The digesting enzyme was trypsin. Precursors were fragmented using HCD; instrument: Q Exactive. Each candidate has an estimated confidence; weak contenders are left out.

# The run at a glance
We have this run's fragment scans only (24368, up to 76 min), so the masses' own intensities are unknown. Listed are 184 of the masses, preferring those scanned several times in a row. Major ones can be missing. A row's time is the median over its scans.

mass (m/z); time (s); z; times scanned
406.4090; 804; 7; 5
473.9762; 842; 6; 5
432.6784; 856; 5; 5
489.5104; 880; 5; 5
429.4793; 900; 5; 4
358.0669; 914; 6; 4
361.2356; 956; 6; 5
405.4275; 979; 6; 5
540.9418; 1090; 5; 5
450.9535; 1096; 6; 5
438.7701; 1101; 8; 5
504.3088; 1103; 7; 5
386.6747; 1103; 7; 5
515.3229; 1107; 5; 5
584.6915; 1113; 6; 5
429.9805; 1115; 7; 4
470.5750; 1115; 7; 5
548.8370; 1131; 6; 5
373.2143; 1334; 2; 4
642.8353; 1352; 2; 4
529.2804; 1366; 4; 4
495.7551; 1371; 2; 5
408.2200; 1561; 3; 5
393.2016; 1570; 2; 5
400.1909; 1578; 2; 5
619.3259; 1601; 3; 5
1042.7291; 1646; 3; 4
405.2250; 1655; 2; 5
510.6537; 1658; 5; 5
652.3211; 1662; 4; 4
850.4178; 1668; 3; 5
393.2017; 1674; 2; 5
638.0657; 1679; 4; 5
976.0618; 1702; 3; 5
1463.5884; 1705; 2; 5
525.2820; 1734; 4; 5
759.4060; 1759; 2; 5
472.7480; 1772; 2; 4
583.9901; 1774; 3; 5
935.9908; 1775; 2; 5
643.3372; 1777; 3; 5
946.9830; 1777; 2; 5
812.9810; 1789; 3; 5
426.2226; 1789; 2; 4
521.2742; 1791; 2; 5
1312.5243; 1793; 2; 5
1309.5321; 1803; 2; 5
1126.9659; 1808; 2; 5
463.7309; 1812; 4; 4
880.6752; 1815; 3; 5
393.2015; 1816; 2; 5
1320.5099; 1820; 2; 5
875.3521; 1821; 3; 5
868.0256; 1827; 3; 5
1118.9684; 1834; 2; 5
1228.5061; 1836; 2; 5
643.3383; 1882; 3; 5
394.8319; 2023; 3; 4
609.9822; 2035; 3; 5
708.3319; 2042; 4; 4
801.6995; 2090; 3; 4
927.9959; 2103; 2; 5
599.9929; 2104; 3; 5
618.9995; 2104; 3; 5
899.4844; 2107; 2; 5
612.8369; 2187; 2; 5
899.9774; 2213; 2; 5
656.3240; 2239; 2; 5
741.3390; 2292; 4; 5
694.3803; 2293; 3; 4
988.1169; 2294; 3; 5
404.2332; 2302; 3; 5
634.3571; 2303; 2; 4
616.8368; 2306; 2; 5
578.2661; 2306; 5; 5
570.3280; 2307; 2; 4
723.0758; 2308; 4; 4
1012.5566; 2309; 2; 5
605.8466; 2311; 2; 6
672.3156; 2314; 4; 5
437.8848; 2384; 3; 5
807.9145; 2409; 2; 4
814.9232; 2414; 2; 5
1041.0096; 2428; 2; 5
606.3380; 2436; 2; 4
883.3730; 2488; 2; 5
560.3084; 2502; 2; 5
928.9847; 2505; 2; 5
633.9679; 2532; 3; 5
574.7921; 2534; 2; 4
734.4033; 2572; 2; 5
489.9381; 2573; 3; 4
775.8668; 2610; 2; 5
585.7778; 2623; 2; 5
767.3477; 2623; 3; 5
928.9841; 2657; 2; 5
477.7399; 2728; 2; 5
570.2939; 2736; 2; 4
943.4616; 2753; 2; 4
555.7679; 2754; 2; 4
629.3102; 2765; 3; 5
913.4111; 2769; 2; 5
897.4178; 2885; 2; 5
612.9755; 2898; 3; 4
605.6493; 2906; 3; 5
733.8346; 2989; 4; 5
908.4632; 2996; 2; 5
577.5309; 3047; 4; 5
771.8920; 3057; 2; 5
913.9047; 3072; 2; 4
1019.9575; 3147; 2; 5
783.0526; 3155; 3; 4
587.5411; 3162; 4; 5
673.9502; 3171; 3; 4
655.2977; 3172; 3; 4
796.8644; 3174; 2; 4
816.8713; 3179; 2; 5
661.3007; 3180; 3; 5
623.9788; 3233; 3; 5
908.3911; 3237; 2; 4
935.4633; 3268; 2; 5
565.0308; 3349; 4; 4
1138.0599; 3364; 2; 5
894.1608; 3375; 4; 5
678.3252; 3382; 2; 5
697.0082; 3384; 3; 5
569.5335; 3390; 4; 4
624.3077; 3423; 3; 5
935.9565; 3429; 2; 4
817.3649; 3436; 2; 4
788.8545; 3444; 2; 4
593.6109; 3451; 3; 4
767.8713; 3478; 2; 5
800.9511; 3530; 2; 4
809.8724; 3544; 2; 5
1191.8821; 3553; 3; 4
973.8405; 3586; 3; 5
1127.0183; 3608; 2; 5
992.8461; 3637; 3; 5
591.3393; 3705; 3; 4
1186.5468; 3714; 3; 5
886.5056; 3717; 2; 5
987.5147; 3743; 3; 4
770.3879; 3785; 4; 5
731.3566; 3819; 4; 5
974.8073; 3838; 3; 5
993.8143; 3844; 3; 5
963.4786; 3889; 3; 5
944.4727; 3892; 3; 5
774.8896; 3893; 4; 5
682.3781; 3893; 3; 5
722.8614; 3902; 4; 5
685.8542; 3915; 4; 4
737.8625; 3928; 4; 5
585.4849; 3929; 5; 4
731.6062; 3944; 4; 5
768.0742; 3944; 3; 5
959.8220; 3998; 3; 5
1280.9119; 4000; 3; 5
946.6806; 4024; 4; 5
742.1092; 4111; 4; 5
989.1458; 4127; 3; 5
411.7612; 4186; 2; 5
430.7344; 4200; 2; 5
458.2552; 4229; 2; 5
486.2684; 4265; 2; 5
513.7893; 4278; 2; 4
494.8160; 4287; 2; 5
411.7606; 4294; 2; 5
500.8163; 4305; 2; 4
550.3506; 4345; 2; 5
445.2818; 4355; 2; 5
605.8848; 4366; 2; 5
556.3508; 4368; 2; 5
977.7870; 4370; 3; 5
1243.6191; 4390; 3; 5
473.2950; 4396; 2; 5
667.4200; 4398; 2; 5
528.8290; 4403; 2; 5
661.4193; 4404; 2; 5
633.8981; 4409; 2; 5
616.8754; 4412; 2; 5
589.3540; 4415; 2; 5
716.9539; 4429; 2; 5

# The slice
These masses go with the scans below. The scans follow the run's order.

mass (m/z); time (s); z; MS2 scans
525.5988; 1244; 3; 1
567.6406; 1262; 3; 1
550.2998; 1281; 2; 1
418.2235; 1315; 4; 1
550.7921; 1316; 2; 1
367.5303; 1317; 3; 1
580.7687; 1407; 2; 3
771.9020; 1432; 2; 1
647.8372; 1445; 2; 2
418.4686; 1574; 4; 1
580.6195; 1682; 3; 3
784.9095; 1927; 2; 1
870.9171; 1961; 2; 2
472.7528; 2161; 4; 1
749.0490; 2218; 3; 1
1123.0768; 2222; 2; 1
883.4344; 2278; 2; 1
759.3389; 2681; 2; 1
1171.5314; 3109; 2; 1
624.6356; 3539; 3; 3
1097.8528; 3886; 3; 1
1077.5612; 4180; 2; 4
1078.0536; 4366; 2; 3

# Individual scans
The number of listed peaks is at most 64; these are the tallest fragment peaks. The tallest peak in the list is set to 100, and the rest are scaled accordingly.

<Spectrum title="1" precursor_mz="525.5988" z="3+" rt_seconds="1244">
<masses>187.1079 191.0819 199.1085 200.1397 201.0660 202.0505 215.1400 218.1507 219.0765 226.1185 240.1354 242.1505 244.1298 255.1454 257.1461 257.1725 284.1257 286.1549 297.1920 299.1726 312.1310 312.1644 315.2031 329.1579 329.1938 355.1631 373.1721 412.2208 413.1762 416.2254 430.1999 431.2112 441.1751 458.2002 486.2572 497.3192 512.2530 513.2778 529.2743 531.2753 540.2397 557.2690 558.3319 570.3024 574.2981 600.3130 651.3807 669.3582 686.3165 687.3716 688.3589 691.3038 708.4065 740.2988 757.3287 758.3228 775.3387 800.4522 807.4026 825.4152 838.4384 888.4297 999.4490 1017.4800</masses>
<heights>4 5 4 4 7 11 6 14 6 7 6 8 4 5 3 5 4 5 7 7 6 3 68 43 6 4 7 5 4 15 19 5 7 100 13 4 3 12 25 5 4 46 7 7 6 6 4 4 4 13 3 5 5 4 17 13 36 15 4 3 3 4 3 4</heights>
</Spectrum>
Plausible peptides:
  RGDEVW[Dioxidation]IEKDPAK - 90%
Peak assignments: [(200.1397, "y2-H2O"), (218.1507, "y2"), (244.1298, "int KD"), (284.1257, "int DPA"), (297.1920, "y3-H2O"), (312.1310, "b3-NH3"), (315.2031, "y3"), (329.1579, "b3"), (355.1631, "int EKD-H2O"), (373.1721, "int EKD"), (412.2208, "y4-H2O"), (441.1751, "b4-NH3"), (458.2002, "b4"), (486.2572, "int IEKD"), (529.2743, "a5"), (540.2397, "b5-NH3"), (557.2690, "b5"), (558.3319, "y5"), (669.3582, "y6-H2O"), (687.3716, "y6"), (757.3287, "b6-H2O"), (758.3228, "b6-NH3"), (775.3387, "b6"), (800.4522, "y7"), (888.4297, "b7"), (999.4490, "b8-H2O"), (1017.4800, "b8")]

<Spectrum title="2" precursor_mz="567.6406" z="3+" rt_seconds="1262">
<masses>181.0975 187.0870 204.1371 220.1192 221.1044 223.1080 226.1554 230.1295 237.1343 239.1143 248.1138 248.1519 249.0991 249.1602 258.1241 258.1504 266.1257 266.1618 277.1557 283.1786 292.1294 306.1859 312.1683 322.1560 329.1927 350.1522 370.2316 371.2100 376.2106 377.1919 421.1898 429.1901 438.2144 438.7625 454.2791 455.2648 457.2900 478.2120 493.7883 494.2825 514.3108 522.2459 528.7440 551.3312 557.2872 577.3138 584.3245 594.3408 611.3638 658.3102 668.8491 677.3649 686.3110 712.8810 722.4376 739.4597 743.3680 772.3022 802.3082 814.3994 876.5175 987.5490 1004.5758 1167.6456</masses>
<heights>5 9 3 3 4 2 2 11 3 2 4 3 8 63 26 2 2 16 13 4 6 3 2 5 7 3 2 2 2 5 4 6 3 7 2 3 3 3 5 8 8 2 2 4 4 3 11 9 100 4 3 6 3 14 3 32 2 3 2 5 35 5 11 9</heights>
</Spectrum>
Plausible peptides:
  YIAWYQHKPGKGPR - 99%
Peak assignments: [(226.1554, "int KP"), (230.1295, "int AW-CO"), (249.1602, "a2"), (258.1241, "int AW"), (266.1257, "int QH"), (266.1618, "int HK"), (277.1557, "b2"), (283.1786, "int KPG"), (292.1294, "int YQ"), (306.1859, "y6^2"), (312.1683, "y3-NH3"), (322.1560, "int WY-CO"), (329.1927, "y3"), (350.1522, "int WY"), (370.2316, "y7^2"), (371.2100, "int IAW"), (421.1898, "int AWY"), (429.1901, "int YQH"), (438.7625, "y8^2"), (457.2900, "y4"), (478.2120, "int WYQ"), (494.2825, "y9-NH3^2"), (514.3108, "y5"), (557.2872, "int YQHK"), (584.3245, "y10^2"), (594.3408, "y6-NH3"), (611.3638, "y6"), (668.8491, "y11-NH3^2"), (677.3649, "y11^2"), (712.8810, "y12^2"), (722.4376, "y7-NH3"), (739.4597, "y7"), (876.5175, "y8"), (987.5490, "y9-NH3"), (1004.5758, "y9"), (1167.6456, "y10")]

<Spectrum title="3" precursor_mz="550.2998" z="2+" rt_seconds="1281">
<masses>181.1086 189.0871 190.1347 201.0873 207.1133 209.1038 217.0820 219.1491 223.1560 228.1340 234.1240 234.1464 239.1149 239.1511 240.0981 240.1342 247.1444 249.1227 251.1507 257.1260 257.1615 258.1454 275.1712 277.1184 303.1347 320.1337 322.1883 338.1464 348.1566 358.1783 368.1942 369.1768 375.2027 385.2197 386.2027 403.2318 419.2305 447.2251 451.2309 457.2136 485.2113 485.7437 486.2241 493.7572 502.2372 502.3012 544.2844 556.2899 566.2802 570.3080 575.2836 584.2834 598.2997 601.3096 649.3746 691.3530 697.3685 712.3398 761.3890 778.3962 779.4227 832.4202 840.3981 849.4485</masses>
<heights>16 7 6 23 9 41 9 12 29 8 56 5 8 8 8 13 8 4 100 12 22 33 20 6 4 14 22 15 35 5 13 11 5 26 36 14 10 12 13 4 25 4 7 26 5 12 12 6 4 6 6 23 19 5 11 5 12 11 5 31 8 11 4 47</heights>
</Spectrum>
Plausible peptides:
  IHAEFVQQK - 99%
Peak assignments: [(181.1086, "int HA-CO"), (201.0873, "int AE"), (209.1038, "int HA"), (219.1491, "int FV-CO"), (223.1560, "a2"), (228.1340, "int VQ"), (247.1444, "int FV"), (249.1227, "int EF-CO"), (251.1507, "b2"), (257.1260, "int QQ"), (257.1615, "y2-H2O"), (258.1454, "y2-NH3"), (275.1712, "y2"), (277.1184, "int EF"), (320.1337, "int HAE-H2O"), (322.1883, "b3"), (338.1464, "int HAE"), (348.1566, "int AEF"), (375.2027, "int FVQ"), (385.2197, "y3-H2O"), (386.2027, "y3-NH3"), (403.2318, "y3"), (447.2251, "int AEFV"), (451.2309, "b4"), (493.7572, "y8^2"), (502.3012, "y4"), (570.3080, "a5"), (598.2997, "b5"), (649.3746, "y5"), (697.3685, "b6"), (761.3890, "y6-NH3"), (832.4202, "y7-NH3"), (849.4485, "y7")]

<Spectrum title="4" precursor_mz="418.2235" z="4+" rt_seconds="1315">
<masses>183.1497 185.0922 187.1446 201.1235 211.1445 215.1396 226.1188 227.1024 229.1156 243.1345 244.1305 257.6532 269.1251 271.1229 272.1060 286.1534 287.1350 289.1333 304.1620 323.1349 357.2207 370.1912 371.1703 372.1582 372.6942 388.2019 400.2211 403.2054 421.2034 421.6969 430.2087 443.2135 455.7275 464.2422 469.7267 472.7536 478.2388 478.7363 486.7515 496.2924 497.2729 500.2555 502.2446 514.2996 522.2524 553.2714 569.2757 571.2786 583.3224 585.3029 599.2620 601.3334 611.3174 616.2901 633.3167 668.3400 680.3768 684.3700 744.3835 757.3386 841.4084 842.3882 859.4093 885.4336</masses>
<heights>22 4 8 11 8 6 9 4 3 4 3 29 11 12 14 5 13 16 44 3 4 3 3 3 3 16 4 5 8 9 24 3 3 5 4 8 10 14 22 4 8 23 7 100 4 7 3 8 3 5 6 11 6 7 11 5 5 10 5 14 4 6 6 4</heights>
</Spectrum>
Plausible peptides:
  C[Carbamidomethyl]KVNNKDLPSPIER - 99%
Peak assignments: [(183.1497, "int LP-CO"), (185.0922, "int PS"), (211.1445, "int LP"), (215.1396, "int IE-CO"), (243.1345, "int IE"), (244.1305, "int KD"), (257.6532, "y4^2"), (271.1229, "b2-H2O"), (272.1060, "b2-NH3"), (286.1534, "y2-H2O"), (287.1350, "y2-NH3"), (289.1333, "b2"), (304.1620, "y2"), (370.1912, "b3-H2O"), (372.6942, "b6^2"), (388.2019, "b3"), (400.2211, "y3-NH3"), (421.2034, "b7-H2O^2"), (421.6969, "b7-NH3^2"), (430.2087, "b7^2"), (478.2388, "b8-NH3^2"), (486.7515, "b8^2"), (496.2924, "y4-H2O"), (497.2729, "y4-NH3"), (502.2446, "b4"), (514.2996, "y4"), (583.3224, "y5-H2O"), (599.2620, "b5-NH3"), (601.3334, "y5"), (616.2901, "b5"), (680.3768, "y6-H2O"), (744.3835, "b6"), (842.3882, "b7-NH3"), (859.4093, "b7")]

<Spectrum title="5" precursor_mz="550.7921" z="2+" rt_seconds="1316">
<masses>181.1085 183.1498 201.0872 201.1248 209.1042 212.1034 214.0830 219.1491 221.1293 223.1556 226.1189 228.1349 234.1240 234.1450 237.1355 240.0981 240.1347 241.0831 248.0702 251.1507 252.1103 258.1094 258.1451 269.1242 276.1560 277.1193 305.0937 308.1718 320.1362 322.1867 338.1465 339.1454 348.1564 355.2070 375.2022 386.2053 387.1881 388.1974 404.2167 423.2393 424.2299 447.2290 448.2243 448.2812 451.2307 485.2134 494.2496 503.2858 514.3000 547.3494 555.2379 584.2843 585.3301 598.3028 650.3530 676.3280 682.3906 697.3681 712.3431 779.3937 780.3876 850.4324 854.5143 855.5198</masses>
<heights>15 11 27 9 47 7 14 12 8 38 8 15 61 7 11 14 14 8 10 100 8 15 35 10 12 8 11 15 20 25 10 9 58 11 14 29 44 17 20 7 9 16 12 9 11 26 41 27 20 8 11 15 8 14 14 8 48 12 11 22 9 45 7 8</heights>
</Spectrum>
Compared with scan 3, this peptide measures about 0.98 Da heavier. Recurring here: that scan's b2, b3, b4, b5 and b6. Shifted by that mass: scan 3's y2 to 276.1560, y3 to 404.2167, y4 to 503.2858, y5 to 650.3530, y7 to 850.4324.
Plausible peptides:
  IHAEFVQQ[Deamidated]K - 98%
Peak assignments: [(223.1556, "a2"), (226.1189, "b4^2"), (251.1507, "b2"), (258.1451, "y2-H2O"), (276.1560, "y2"), (320.1362, "int HAE-H2O"), (322.1867, "b3"), (338.1465, "int HAE"), (348.1564, "int AEF"), (375.2022, "int FVQ"), (386.2053, "y3-H2O"), (387.1881, "y3-NH3"), (404.2167, "y3"), (423.2393, "a4"), (451.2307, "b4"), (485.2134, "int HAEF"), (494.2496, "y8^2"), (503.2858, "y4"), (598.3028, "b5"), (650.3530, "y5"), (697.3681, "b6"), (779.3937, "y6"), (850.4324, "y7")]

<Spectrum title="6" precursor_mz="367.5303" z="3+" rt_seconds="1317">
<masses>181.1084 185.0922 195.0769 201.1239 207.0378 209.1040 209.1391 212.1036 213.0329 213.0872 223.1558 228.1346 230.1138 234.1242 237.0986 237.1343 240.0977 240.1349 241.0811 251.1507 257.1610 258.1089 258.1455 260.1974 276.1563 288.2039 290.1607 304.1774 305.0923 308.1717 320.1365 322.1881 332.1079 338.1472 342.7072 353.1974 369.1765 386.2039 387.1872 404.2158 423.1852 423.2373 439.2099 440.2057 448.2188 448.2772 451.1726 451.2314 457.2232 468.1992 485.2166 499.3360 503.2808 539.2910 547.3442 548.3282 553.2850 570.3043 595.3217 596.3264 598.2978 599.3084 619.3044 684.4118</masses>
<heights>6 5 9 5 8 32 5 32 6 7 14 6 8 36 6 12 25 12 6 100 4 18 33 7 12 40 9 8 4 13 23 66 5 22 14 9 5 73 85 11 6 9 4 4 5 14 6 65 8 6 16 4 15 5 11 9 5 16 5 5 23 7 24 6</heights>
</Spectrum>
Same neutral mass as scan 5, at another charge and at about the same time. The peaks in common include scan 5's b2, b3, b4, b5, y2, y3 and y4.
Plausible peptides:
  IHAEFVQQ[Deamidated]K - 90%
  IHAEFVQ[Deamidated]QK - 5%
The site of the modification is ambiguous.
Peak assignments, taking the likeliest candidate: [(223.1558, "a2"), (251.1507, "b2"), (258.1455, "y2-H2O"), (276.1563, "y2"), (304.1774, "b3-H2O"), (320.1365, "int HAE-H2O"), (322.1881, "b3"), (338.1472, "int HAE"), (386.2039, "y3-H2O"), (387.1872, "y3-NH3"), (404.2158, "y3"), (423.2373, "a4"), (451.2314, "b4"), (485.2166, "int HAEF"), (503.2808, "y4"), (570.3043, "a5"), (598.2978, "b5")]

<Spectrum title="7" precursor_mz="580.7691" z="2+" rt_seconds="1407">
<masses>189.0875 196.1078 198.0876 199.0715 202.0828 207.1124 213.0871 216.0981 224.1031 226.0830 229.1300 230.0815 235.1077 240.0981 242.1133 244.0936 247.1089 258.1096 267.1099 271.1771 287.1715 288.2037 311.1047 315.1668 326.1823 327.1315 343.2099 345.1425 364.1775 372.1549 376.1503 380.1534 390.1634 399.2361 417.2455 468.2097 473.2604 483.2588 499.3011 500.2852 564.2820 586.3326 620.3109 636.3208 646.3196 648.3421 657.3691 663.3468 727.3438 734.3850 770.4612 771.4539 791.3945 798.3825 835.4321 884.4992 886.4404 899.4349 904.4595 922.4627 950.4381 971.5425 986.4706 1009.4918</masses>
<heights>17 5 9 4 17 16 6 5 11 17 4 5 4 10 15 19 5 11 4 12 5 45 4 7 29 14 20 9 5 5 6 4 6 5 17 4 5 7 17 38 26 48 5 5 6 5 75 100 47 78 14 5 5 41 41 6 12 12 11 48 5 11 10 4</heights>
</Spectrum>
Plausible peptides:
  SSSTAYM[Oxidation]ELR - 80%
  SSSTAYM[Oxidation]Q[Deamidated]LR - 10%
Different peptides fit this precursor.
Peak assignments, taking the likeliest candidate: [(244.0936, "b3-H2O"), (271.1771, "y2-NH3"), (288.2037, "y2"), (345.1425, "b4-H2O"), (364.1775, "y5^2"), (399.2361, "y3-H2O"), (417.2455, "y3"), (500.2852, "y4-CH4SO"), (564.2820, "y4"), (663.3468, "y5-CH4SO"), (727.3438, "y5"), (734.3850, "y6-CH4SO"), (798.3825, "y6"), (835.4321, "y7-CH4SO"), (899.4349, "y7"), (922.4627, "y8-CH4SO"), (986.4706, "y8"), (1009.4918, "y9-CH4SO")]

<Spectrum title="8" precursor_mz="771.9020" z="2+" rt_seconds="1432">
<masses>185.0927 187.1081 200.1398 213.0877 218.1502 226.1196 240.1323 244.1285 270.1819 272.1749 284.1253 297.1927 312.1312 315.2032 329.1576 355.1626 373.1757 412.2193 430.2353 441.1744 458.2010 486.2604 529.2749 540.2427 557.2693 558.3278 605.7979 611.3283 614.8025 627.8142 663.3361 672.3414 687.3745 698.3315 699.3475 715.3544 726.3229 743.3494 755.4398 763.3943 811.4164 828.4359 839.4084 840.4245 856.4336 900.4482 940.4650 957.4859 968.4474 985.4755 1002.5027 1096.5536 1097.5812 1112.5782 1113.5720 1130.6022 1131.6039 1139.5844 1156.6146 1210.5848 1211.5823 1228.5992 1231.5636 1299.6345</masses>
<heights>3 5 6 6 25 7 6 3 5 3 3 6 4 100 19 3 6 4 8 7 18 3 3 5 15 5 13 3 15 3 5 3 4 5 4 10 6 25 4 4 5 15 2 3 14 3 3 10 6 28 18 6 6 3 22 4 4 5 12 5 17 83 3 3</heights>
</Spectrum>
Relative to scan 1, the neutral mass is about 31.99 Da lighter. The peaks in common include scan 1's b3, b4, b5, y2, y3, y5 and y6. Moved by the same mass: that scan's b6 to 743.3494, b7 to 856.4336, b8 to 985.4755.
Plausible peptides:
  RGDEVWIEKDPAK - 99%
Peak assignments: [(185.0927, "int DP-CO"), (200.1398, "y2-H2O"), (213.0877, "int DP"), (218.1502, "y2"), (244.1285, "int KD"), (284.1253, "int DPA"), (297.1927, "y3-H2O"), (312.1312, "b3-NH3"), (315.2032, "y3"), (329.1576, "b3"), (355.1626, "int EKD-H2O"), (373.1757, "int EKD"), (412.2193, "y4-H2O"), (430.2353, "y4"), (441.1744, "b4-NH3"), (458.2010, "b4"), (486.2604, "int IEKD"), (529.2749, "a5"), (540.2427, "b5-NH3"), (557.2693, "b5"), (558.3278, "y5"), (605.7979, "b10-H2O^2"), (614.8025, "b10^2"), (663.3361, "b11^2"), (687.3745, "y6"), (715.3544, "a6"), (726.3229, "b6-NH3"), (743.3494, "b6"), (763.3943, "precursor-NH3^2"), (828.4359, "a7"), (839.4084, "b7-NH3"), (856.4336, "b7"), (957.4859, "a8"), (968.4474, "b8-NH3"), (985.4755, "b8"), (1096.5536, "b9-NH3"), (1113.5720, "b9"), (1210.5848, "b10-H2O"), (1211.5823, "b10-NH3"), (1228.5992, "b10")]

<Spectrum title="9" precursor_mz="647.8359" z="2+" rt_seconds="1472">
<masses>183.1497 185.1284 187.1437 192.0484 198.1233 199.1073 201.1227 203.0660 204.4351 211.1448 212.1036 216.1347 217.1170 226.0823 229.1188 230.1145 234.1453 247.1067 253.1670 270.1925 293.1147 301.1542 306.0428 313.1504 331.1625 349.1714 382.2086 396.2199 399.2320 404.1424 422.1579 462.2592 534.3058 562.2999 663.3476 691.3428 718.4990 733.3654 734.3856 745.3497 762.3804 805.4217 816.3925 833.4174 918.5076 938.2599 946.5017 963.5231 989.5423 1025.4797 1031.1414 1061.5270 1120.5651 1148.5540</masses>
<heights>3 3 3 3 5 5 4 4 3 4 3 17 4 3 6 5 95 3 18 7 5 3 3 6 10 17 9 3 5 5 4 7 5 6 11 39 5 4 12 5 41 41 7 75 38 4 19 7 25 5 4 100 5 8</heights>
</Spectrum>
Plausible peptides:
  LREYEAALN[Deamidated]SK - 99%
Peak assignments: [(185.1284, "int AL"), (201.1227, "int LN[Deamidated]-CO"), (203.0660, "int N[Deamidated]S"), (216.1347, "y2-H2O"), (217.1170, "y2-NH3"), (229.1188, "int LN[Deamidated]"), (234.1453, "y2"), (253.1670, "b2-NH3"), (270.1925, "b2"), (293.1147, "int EY"), (331.1625, "y3-H2O"), (349.1714, "y3"), (382.2086, "b3-NH3"), (399.2320, "b3"), (422.1579, "int EYE"), (462.2592, "y4"), (534.3058, "a4"), (562.2999, "b4"), (663.3476, "a5"), (691.3428, "b5"), (734.3856, "a6"), (745.3497, "b6-NH3"), (762.3804, "b6"), (805.4217, "a7"), (816.3925, "b7-NH3"), (833.4174, "b7"), (918.5076, "a8"), (946.5017, "b8"), (1025.4797, "y9"), (1061.5270, "b9"), (1120.5651, "a10"), (1148.5540, "b10")]

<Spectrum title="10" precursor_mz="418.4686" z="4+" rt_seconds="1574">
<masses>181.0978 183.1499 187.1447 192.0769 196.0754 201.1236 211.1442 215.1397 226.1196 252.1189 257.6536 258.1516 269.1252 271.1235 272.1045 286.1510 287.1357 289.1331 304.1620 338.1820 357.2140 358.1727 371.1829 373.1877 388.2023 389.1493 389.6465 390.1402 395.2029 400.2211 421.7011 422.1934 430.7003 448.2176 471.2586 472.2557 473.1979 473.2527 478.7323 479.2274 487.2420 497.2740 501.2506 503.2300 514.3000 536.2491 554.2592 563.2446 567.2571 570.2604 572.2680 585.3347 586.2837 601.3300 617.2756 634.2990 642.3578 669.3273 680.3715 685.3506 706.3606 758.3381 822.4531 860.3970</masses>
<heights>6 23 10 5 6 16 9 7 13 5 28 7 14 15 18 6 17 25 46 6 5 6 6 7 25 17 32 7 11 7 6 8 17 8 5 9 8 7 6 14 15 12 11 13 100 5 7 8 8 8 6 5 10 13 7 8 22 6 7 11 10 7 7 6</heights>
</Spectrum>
Against scan 4, this peptide measures about 0.98 Da heavier. The peaks in common include scan 4's b2, b3, y2, y4, y4^2 and y5. Moved by the same mass, divided by the ion's charge: scan 4's b4 to 503.2300, b5 to 617.2756, b6^2 to 373.1877, b7 to 860.3970, b7^2 to 430.7003.
Plausible peptides:
  C[Carbamidomethyl]KVN[Deamidated]NKDLPSPIER - 95%
Peak assignments: [(183.1499, "int LP-CO"), (211.1442, "int LP"), (252.1189, "b4^2"), (257.6536, "y4^2"), (271.1235, "b2-H2O"), (272.1045, "b2-NH3"), (286.1510, "y2-H2O"), (287.1357, "y2-NH3"), (289.1331, "b2"), (304.1620, "y2"), (357.2140, "int KDL"), (358.1727, "int N[Deamidated]NK"), (373.1877, "b6^2"), (388.2023, "b3"), (400.2211, "y3-NH3"), (421.7011, "b7-H2O^2"), (422.1934, "b7-NH3^2"), (430.7003, "b7^2"), (471.2586, "int NKDL"), (473.1979, "int N[Deamidated]NKD"), (478.7323, "b8-NH3^2"), (487.2420, "b8^2"), (497.2740, "y4-NH3"), (503.2300, "b4"), (514.3000, "y4"), (601.3300, "y5"), (617.2756, "b5"), (680.3715, "y6-H2O"), (860.3970, "b7")]

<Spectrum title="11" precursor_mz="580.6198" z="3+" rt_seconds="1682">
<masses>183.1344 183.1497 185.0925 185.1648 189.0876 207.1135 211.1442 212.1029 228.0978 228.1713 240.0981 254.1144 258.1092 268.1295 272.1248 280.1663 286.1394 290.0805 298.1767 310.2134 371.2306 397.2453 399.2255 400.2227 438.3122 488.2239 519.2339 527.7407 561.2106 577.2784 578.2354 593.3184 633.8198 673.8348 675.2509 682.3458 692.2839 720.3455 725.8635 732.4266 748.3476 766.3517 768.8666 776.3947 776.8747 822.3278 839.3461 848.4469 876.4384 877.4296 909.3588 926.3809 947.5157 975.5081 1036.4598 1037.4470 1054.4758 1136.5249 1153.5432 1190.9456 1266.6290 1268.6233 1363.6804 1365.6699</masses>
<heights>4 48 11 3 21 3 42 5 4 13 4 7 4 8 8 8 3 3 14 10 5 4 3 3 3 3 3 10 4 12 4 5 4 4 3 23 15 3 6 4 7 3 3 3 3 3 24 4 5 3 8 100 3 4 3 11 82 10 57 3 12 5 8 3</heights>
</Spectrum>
Plausible peptides:
  TSTSPIVKSFNRNEC[Carbamidomethyl] - 99%
Peak assignments: [(183.1497, "int PI-CO"), (185.0925, "int SP"), (189.0876, "b2"), (211.1442, "int PI"), (228.1713, "int VK"), (268.1295, "int TSP-H2O"), (272.1248, "b3-H2O"), (280.1663, "int SPI-H2O"), (286.1394, "int TSP"), (290.0805, "y2-H2O"), (298.1767, "int SPI"), (310.2134, "int PIV"), (397.2453, "int SPIV"), (399.2255, "b8-NH3^2"), (438.3122, "int PIVK"), (519.2339, "y8-NH3^2"), (527.7407, "y8^2"), (561.2106, "y4-NH3"), (577.2784, "y9^2"), (578.2354, "y4"), (633.8198, "y10^2"), (673.8348, "y11-NH3^2"), (675.2509, "y5-NH3"), (682.3458, "y11^2"), (692.2839, "y5"), (725.8635, "y12^2"), (776.3947, "y13^2"), (822.3278, "y6-NH3"), (839.3461, "y6"), (909.3588, "y7-NH3"), (926.3809, "y7"), (1036.4598, "y8-H2O"), (1037.4470, "y8-NH3"), (1054.4758, "y8"), (1136.5249, "y9-NH3"), (1153.5432, "y9"), (1266.6290, "y10"), (1363.6804, "y11")]

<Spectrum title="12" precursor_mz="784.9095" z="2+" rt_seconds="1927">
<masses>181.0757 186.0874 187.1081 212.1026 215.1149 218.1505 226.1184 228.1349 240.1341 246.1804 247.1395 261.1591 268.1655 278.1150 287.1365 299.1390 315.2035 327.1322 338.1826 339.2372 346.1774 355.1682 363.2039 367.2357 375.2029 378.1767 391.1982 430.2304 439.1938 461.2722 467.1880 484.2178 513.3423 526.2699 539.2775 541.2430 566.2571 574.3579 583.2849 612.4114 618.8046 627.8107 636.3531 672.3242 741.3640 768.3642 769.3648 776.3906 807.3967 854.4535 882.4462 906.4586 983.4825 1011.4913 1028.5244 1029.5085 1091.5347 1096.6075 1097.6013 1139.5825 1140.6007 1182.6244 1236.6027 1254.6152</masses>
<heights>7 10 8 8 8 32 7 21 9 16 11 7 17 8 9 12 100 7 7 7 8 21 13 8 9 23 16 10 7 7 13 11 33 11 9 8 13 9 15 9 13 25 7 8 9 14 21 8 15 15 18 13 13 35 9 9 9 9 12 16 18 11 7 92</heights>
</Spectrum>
Against scan 8, this peptide measures about 26.01 Da heavier. Recurring here: that scan's y2, y3 and y4. Shifted by that mass: scan 8's b4 to 484.2178, b5 to 583.2849, b6 to 769.3648, b7 to 882.4462, b8 to 1011.4913.
Plausible peptides:
  [Delta:H(2)C(2)]-RGDEVWIEKDPAK - 80%
  none of these - 20%
Peak assignments: [(218.1505, "y2"), (315.2035, "y3"), (430.2304, "y4"), (467.1880, "b4-NH3"), (484.2178, "b4"), (566.2571, "b5-NH3"), (583.2849, "b5"), (618.8046, "b10-H2O^2"), (627.8107, "b10^2"), (769.3648, "b6"), (776.3906, "precursor-NH3^2"), (854.4535, "a7"), (882.4462, "b7"), (1011.4913, "b8"), (1139.5825, "b9"), (1236.6027, "b10-H2O"), (1254.6152, "b10")]

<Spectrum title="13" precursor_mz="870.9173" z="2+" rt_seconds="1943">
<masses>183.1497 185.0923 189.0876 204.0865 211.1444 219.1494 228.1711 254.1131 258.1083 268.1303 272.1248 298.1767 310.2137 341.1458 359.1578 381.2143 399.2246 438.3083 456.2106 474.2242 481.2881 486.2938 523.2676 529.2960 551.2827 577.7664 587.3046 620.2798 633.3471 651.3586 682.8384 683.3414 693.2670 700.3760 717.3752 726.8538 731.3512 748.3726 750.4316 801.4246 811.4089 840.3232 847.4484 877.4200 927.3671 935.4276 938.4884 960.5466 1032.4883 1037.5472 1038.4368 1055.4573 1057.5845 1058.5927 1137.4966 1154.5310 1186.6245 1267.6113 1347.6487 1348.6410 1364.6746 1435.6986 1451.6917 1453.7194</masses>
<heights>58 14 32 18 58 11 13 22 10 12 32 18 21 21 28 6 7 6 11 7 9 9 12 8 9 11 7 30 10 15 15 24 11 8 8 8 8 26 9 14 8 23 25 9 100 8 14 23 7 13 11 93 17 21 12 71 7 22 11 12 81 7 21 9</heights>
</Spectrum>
Compared with scan 11, the neutral mass is about 0.98 Da heavier. Shared peaks include scan 11's b2. Moved by the same mass: that scan's y5 to 693.2670, y6 to 840.3232, y7 to 927.3671, y8 to 1055.4573, y9 to 1154.5310.
Plausible peptides:
  TSTSPIVKSFNRN[Deamidated]EC[Carbamidomethyl] - 70%
  TSTSPIVKSFN[Deamidated]RNEC[Carbamidomethyl] - 25%
The site of the modification is ambiguous.
Peak assignments, taking the likeliest candidate: [(183.1497, "int PI-CO"), (185.0923, "int SP"), (189.0876, "b2"), (211.1444, "int PI"), (228.1711, "int VK"), (272.1248, "b3-H2O"), (298.1767, "int SPI"), (310.2137, "int PIV"), (359.1578, "b4-H2O"), (399.2246, "b8-NH3^2"), (438.3083, "int PIVK"), (456.2106, "b5-H2O"), (474.2242, "b5"), (577.7664, "y9^2"), (587.3046, "b6"), (651.3586, "b12-NH3^2"), (682.8384, "y11^2"), (683.3414, "y11^2 13C"), (693.2670, "y5"), (717.3752, "b13^2"), (840.3232, "y6"), (927.3671, "y7"), (1038.4368, "y8-NH3"), (1055.4573, "y8"), (1137.4966, "y9-NH3"), (1154.5310, "y9"), (1267.6113, "y10"), (1347.6487, "y11-NH3"), (1348.6410, "y11-NH3 13C"), (1364.6746, "y11"), (1451.6917, "y12")]

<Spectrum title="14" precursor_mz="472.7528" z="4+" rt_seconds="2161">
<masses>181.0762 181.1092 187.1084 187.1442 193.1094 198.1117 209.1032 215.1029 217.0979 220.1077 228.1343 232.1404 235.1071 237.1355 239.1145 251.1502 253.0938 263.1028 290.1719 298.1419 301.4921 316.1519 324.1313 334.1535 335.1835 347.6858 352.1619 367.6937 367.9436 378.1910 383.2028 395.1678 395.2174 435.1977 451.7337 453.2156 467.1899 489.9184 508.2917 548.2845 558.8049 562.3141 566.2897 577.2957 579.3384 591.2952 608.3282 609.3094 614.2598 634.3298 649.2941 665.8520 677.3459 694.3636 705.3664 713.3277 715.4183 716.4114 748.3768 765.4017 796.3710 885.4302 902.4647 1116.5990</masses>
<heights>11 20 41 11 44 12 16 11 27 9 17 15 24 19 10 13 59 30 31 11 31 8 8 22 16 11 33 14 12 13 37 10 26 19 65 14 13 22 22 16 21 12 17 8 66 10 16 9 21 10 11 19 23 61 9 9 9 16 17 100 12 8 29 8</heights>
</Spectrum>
Plausible peptides: none found

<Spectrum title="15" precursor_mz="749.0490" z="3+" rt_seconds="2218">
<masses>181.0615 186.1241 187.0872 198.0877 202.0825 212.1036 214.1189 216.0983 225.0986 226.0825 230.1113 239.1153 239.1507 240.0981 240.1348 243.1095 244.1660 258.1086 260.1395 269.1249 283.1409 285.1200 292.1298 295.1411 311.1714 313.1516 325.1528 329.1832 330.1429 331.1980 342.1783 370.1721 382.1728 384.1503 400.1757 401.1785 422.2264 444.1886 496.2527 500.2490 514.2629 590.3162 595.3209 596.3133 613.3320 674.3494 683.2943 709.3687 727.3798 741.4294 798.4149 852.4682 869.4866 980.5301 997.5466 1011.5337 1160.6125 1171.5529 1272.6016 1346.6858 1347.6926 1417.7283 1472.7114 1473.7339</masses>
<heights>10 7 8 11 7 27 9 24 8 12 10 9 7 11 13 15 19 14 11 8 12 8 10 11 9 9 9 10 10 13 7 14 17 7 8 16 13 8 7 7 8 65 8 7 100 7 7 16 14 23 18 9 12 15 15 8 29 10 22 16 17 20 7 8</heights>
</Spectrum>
Plausible peptides:
  ASQNVGTAVAWYQQKPGQSPK - 99%
Peak assignments: [(244.1660, "y2"), (269.1249, "b3-H2O"), (283.1409, "int PGQ"), (295.1411, "int QSP-H2O"), (313.1516, "int QSP"), (329.1832, "int VGTA"), (330.1429, "int SQN"), (331.1980, "y3"), (342.1783, "int QNV"), (370.1721, "int PGQS"), (384.1503, "b4-NH3"), (401.1785, "b4"), (500.2490, "b5"), (595.3209, "y6-H2O"), (596.3133, "y6-NH3"), (613.3320, "y6"), (709.3687, "y12^2"), (741.4294, "y7"), (852.4682, "y8-NH3"), (869.4866, "y8"), (980.5301, "y9-NH3"), (997.5466, "y9"), (1160.6125, "y10"), (1346.6858, "y11"), (1347.6926, "y11 13C"), (1417.7283, "y12")]

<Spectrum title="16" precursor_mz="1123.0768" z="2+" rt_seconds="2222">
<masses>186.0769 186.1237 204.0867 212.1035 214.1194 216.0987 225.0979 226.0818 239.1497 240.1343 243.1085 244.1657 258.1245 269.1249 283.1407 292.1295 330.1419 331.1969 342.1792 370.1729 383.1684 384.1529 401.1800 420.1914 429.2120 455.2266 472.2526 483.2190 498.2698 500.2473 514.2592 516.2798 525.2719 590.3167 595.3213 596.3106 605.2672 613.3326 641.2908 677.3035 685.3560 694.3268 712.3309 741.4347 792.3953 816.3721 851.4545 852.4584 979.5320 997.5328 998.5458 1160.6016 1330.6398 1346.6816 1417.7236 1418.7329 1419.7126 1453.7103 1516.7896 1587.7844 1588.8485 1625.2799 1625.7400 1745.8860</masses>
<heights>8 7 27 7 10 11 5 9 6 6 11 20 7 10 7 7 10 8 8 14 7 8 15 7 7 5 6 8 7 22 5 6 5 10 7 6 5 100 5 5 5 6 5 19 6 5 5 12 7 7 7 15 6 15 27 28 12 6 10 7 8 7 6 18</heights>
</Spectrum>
Same neutral mass as scan 15, in a different charge state and at about the same time. The peaks in common include scan 15's y2, y3, y6, y7, y9, y10, y11 and y12.
Plausible peptides:
  ASQNVGTAVAWYQQKPGQSPK - 99%
Peak assignments: [(186.1237, "int NV-CO"), (214.1194, "int NV"), (216.0987, "int SQ"), (243.1085, "int QN"), (244.1657, "y2"), (258.1245, "int AW"), (269.1249, "b3-H2O"), (283.1407, "int PGQ"), (292.1295, "int YQ"), (330.1419, "int SQN"), (331.1969, "y3"), (342.1792, "int QNV"), (370.1729, "int PGQS"), (383.1684, "b4-H2O"), (384.1529, "b4-NH3"), (401.1800, "b4"), (420.1914, "int YQQ"), (429.2120, "int SQNV"), (472.2526, "a5"), (483.2190, "b5-NH3"), (498.2698, "y5-H2O"), (500.2473, "b5"), (516.2798, "y5"), (595.3213, "y6-H2O"), (596.3106, "y6-NH3"), (613.3326, "y6"), (641.2908, "b7-NH3"), (712.3309, "b8-NH3"), (741.4347, "y7"), (852.4584, "y8-NH3"), (979.5320, "y9-H2O"), (997.5328, "y9"), (1160.6016, "y10"), (1346.6816, "y11"), (1417.7236, "y12"), (1418.7329, "y12 13C"), (1516.7896, "y13"), (1745.8860, "y16")]

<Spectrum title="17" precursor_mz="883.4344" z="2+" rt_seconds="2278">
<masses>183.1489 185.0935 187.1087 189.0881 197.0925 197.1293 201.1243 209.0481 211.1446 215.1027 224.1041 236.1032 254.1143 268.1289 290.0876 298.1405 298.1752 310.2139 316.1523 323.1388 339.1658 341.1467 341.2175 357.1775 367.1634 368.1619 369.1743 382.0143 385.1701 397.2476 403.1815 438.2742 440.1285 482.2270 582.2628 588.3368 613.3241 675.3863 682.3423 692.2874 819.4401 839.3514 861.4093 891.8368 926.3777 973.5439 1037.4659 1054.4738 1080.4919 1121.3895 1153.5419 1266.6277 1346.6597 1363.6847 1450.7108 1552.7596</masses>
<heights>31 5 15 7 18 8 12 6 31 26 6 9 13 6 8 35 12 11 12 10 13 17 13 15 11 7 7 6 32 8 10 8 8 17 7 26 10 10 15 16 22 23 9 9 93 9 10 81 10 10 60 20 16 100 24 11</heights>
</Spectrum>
Compared with scan 11, the neutral mass is about 26.02 Da heavier. Recurring here: that scan's y6, y7, y8, y9, y10, y11 and y11^2. Moved by the same mass: that scan's b2 to 215.1027.
Plausible peptides:
  [Delta:H(2)C(2)]-TSTSPIVKSFNRNEC[Carbamidomethyl] - 90%
Peak assignments: [(183.1489, "int PI-CO"), (185.0935, "int SP"), (187.1087, "a2"), (189.0881, "int ST"), (197.0925, "b2-H2O"), (211.1446, "int PI"), (215.1027, "b2"), (298.1405, "b3-H2O"), (298.1752, "int SPI"), (310.2139, "int PIV"), (316.1523, "b3"), (385.1701, "b4-H2O"), (397.2476, "int SPIV"), (403.1815, "b4"), (482.2270, "b5-H2O"), (613.3241, "b6"), (682.3423, "y11^2"), (839.3514, "y6"), (926.3777, "y7"), (1054.4738, "y8"), (1153.5419, "y9"), (1266.6277, "y10"), (1346.6597, "y11-NH3"), (1363.6847, "y11"), (1450.7108, "y12")]

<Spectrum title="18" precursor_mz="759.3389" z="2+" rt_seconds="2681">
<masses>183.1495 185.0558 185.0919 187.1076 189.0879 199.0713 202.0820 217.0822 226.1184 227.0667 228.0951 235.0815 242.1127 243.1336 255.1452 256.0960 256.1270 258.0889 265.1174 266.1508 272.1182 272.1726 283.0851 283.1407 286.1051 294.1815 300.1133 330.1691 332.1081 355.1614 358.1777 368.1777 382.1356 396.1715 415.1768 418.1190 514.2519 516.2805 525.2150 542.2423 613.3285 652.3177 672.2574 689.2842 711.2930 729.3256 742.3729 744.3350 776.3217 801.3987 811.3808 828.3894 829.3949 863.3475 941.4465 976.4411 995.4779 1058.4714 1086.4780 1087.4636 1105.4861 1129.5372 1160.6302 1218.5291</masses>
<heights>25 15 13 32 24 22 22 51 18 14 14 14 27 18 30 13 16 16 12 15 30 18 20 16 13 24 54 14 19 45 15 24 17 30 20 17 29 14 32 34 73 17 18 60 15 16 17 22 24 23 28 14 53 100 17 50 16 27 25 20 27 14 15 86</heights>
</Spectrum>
Plausible peptides:
  C[Pyro-carbamidomethyl]RIEISSPC[Carbamidomethyl]C[Carbamidomethyl]PR - 75%
  none of these - 25%
Peak assignments: [(185.0919, "int SP"), (243.1336, "int IE"), (255.1452, "y2-NH3"), (272.1182, "a2"), (272.1726, "y2"), (283.0851, "b2-NH3"), (300.1133, "b2"), (330.1691, "int EIS"), (396.1715, "b3-NH3"), (415.1768, "y3-NH3"), (525.2150, "b4-NH3"), (542.2423, "b4"), (672.2574, "y5-NH3"), (689.2842, "y5"), (776.3217, "y6"), (801.3987, "a7"), (811.3808, "b7-H2O"), (829.3949, "b7"), (863.3475, "y7"), (976.4411, "y8"), (1086.4780, "b9"), (1087.4636, "y9-H2O"), (1105.4861, "y9")]

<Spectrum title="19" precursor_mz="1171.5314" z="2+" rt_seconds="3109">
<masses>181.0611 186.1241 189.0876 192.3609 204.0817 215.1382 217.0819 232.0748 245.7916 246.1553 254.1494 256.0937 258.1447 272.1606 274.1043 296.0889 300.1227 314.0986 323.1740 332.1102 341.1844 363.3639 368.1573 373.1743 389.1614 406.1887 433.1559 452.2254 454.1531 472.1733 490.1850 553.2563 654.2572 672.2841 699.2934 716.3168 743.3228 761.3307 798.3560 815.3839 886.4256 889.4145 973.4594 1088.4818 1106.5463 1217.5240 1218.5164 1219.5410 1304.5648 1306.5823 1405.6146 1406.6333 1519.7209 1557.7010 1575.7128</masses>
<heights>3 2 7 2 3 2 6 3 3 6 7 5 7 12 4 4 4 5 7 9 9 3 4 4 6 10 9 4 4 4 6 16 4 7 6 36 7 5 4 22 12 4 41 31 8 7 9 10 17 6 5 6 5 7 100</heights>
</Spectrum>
Plausible peptides:
  AYM[Oxidation]QLNSLTSEDSAVYFC[Carbamidomethyl]AR - 99%
Peak assignments: [(189.0876, "int TS"), (204.0817, "int C[Carbamidomethyl]A-CO"), (215.1382, "int LT"), (217.0819, "int SE"), (232.0748, "int C[Carbamidomethyl]A"), (246.1553, "y2"), (256.0937, "int DSA-H2O"), (258.1447, "int SAV"), (274.1043, "int DSA"), (314.0986, "int SED-H2O"), (332.1102, "int SED"), (373.1743, "int DSAV"), (389.1614, "y3-NH3"), (406.1887, "y3"), (433.1559, "int TSED"), (553.2563, "y4"), (699.2934, "y5-NH3"), (716.3168, "y5"), (798.3560, "y6-NH3"), (815.3839, "y6"), (886.4256, "y7"), (973.4594, "y8"), (1088.4818, "y9"), (1217.5240, "y10"), (1304.5648, "y11"), (1405.6146, "y12")]

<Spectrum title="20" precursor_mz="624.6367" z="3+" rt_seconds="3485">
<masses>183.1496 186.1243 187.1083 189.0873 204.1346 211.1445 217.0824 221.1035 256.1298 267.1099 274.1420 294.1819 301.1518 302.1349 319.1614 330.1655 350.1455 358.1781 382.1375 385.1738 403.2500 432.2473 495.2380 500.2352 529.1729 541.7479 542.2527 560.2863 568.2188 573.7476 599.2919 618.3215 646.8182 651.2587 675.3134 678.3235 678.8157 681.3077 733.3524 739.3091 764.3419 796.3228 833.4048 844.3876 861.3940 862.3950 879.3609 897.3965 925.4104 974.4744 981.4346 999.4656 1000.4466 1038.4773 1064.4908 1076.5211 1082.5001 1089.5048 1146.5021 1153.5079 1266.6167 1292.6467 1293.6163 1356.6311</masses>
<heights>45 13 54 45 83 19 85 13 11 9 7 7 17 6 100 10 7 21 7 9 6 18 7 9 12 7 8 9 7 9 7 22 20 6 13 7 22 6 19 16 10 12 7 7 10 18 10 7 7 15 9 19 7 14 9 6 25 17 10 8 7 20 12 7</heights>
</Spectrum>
Plausible peptides: no peptide assigned

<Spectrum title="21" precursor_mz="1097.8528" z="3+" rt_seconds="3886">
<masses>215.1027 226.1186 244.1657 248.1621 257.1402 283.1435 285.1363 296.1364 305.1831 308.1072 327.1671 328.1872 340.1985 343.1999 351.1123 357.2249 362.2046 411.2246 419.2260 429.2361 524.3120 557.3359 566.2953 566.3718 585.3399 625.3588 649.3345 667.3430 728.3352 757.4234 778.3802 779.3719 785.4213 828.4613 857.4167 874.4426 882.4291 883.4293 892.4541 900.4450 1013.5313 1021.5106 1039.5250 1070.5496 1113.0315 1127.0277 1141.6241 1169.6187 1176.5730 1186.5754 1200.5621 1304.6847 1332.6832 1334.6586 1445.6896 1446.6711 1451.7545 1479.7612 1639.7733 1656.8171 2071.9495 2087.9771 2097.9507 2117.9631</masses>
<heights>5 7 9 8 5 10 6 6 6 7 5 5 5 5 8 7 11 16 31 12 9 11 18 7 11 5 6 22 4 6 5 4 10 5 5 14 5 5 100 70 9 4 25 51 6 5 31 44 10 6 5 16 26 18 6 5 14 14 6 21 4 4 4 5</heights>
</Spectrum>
Plausible peptides:
  ISRMEAEDLGIYFC[Carbamidomethyl]SQTTHVPWTFGGGTK selected as M+3 - 50%
  ISRMEAEDLGIYFC[Carbamidomethyl]SQ[Deamidated]TTHVPWTFGGGTK selected as M+2 - 40%
The 1 Da shift has two readings: isotope or deamidation.
Peak assignments, taking the likeliest candidate: [(248.1621, "y2"), (305.1831, "y3"), (340.1985, "b3-NH3"), (357.2249, "b3"), (362.2046, "y4"), (419.2260, "y5"), (566.2953, "y6"), (649.3345, "y7-H2O"), (667.3430, "y7")]

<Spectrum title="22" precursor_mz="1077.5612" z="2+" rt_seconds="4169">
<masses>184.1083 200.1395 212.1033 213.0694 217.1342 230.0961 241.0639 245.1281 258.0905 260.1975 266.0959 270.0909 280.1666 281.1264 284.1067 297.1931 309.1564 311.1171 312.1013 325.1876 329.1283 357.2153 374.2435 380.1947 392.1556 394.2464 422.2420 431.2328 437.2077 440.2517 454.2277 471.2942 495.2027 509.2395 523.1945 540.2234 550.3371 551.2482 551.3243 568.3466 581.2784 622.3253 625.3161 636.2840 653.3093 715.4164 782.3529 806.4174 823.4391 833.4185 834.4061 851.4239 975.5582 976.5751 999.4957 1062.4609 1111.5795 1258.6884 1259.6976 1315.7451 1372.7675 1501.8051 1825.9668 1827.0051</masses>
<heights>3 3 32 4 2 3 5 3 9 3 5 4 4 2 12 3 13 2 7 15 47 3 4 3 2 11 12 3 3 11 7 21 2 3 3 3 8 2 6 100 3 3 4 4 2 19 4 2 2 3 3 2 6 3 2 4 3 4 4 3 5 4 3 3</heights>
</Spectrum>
Plausible peptides:
  C[Carbamidomethyl]PAPNLEGGPSVFIFPPNIK - 99%
Peak assignments: [(184.1083, "int PN-CO"), (212.1033, "int PN"), (217.1342, "int FP-CO"), (230.0961, "a2"), (245.1281, "int FP"), (258.0905, "b2"), (260.1975, "y2"), (309.1564, "int PPN"), (311.1171, "b3-H2O"), (325.1876, "int PNL"), (329.1283, "b3"), (357.2153, "y3-NH3"), (374.2435, "y3"), (380.1947, "int PAPN"), (422.2420, "int PPNI"), (431.2328, "int PSVF"), (454.2277, "int PNLE"), (471.2942, "y4"), (523.1945, "b5-NH3"), (540.2234, "b5"), (551.3243, "y5-NH3"), (568.3466, "y5"), (622.3253, "int PAPNLE"), (625.3161, "a6"), (636.2840, "b6-NH3"), (653.3093, "b6"), (715.4164, "y6"), (782.3529, "b7"), (1062.4609, "b11-H2O"), (1315.7451, "y12"), (1372.7675, "y13"), (1501.8051, "y14")]

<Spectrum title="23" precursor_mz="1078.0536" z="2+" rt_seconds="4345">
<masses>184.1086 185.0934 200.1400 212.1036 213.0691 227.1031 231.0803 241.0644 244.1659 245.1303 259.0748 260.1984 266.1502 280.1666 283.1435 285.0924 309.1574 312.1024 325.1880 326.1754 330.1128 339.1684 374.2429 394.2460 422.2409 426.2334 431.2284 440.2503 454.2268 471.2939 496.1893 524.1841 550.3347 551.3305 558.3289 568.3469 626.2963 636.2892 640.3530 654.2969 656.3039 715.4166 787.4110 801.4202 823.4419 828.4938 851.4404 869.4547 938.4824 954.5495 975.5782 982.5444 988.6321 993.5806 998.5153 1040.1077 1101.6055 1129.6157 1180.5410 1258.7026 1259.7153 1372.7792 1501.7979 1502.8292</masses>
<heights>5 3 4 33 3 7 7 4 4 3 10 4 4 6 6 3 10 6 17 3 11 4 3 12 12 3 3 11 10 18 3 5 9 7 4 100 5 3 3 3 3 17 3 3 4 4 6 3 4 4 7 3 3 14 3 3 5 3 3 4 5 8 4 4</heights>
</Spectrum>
Plausible peptides: unknown

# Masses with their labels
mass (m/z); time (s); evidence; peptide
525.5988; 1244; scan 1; RGDEVW[Dioxidation]IEKDPAK
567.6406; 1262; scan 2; YIAWYQHKPGKGPR
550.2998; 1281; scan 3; IHAEFVQQK
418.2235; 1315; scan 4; C[Carbamidomethyl]KVNNKDLPSPIER
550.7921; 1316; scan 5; IHAEFVQQ[Deamidated]K
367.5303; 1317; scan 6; IHAEFVQQ[Deamidated]K (site uncertain)
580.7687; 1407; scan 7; SSSTAYM[Oxidation]ELR (uncertain)
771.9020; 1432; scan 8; RGDEVWIEKDPAK
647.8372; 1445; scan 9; LREYEAALN[Deamidated]SK
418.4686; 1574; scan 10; C[Carbamidomethyl]KVN[Deamidated]NKDLPSPIER
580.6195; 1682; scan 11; TSTSPIVKSFNRNEC[Carbamidomethyl]
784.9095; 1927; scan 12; [Delta:H(2)C(2)]-RGDEVWIEKDPAK (uncertain)
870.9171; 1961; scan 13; TSTSPIVKSFNRN[Deamidated]EC[Carbamidomethyl] (site uncertain)
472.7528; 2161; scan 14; unlabelled
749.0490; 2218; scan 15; ASQNVGTAVAWYQQKPGQSPK
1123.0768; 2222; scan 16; ASQNVGTAVAWYQQKPGQSPK
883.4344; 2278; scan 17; [Delta:H(2)C(2)]-TSTSPIVKSFNRNEC[Carbamidomethyl]
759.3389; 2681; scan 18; C[Pyro-carbamidomethyl]RIEISSPC[Carbamidomethyl]C[Carbamidomethyl]PR (uncertain)
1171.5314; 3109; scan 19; AYM[Oxidation]QLNSLTSEDSAVYFC[Carbamidomethyl]AR
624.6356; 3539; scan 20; unlabelled
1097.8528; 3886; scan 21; ISRMEAEDLGIYFC[Carbamidomethyl]SQTTHVPWTFGGGTK selected as M+3 (uncertain)
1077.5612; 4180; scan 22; C[Carbamidomethyl]PAPNLEGGPSVFIFPPNIK
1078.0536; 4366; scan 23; unlabelled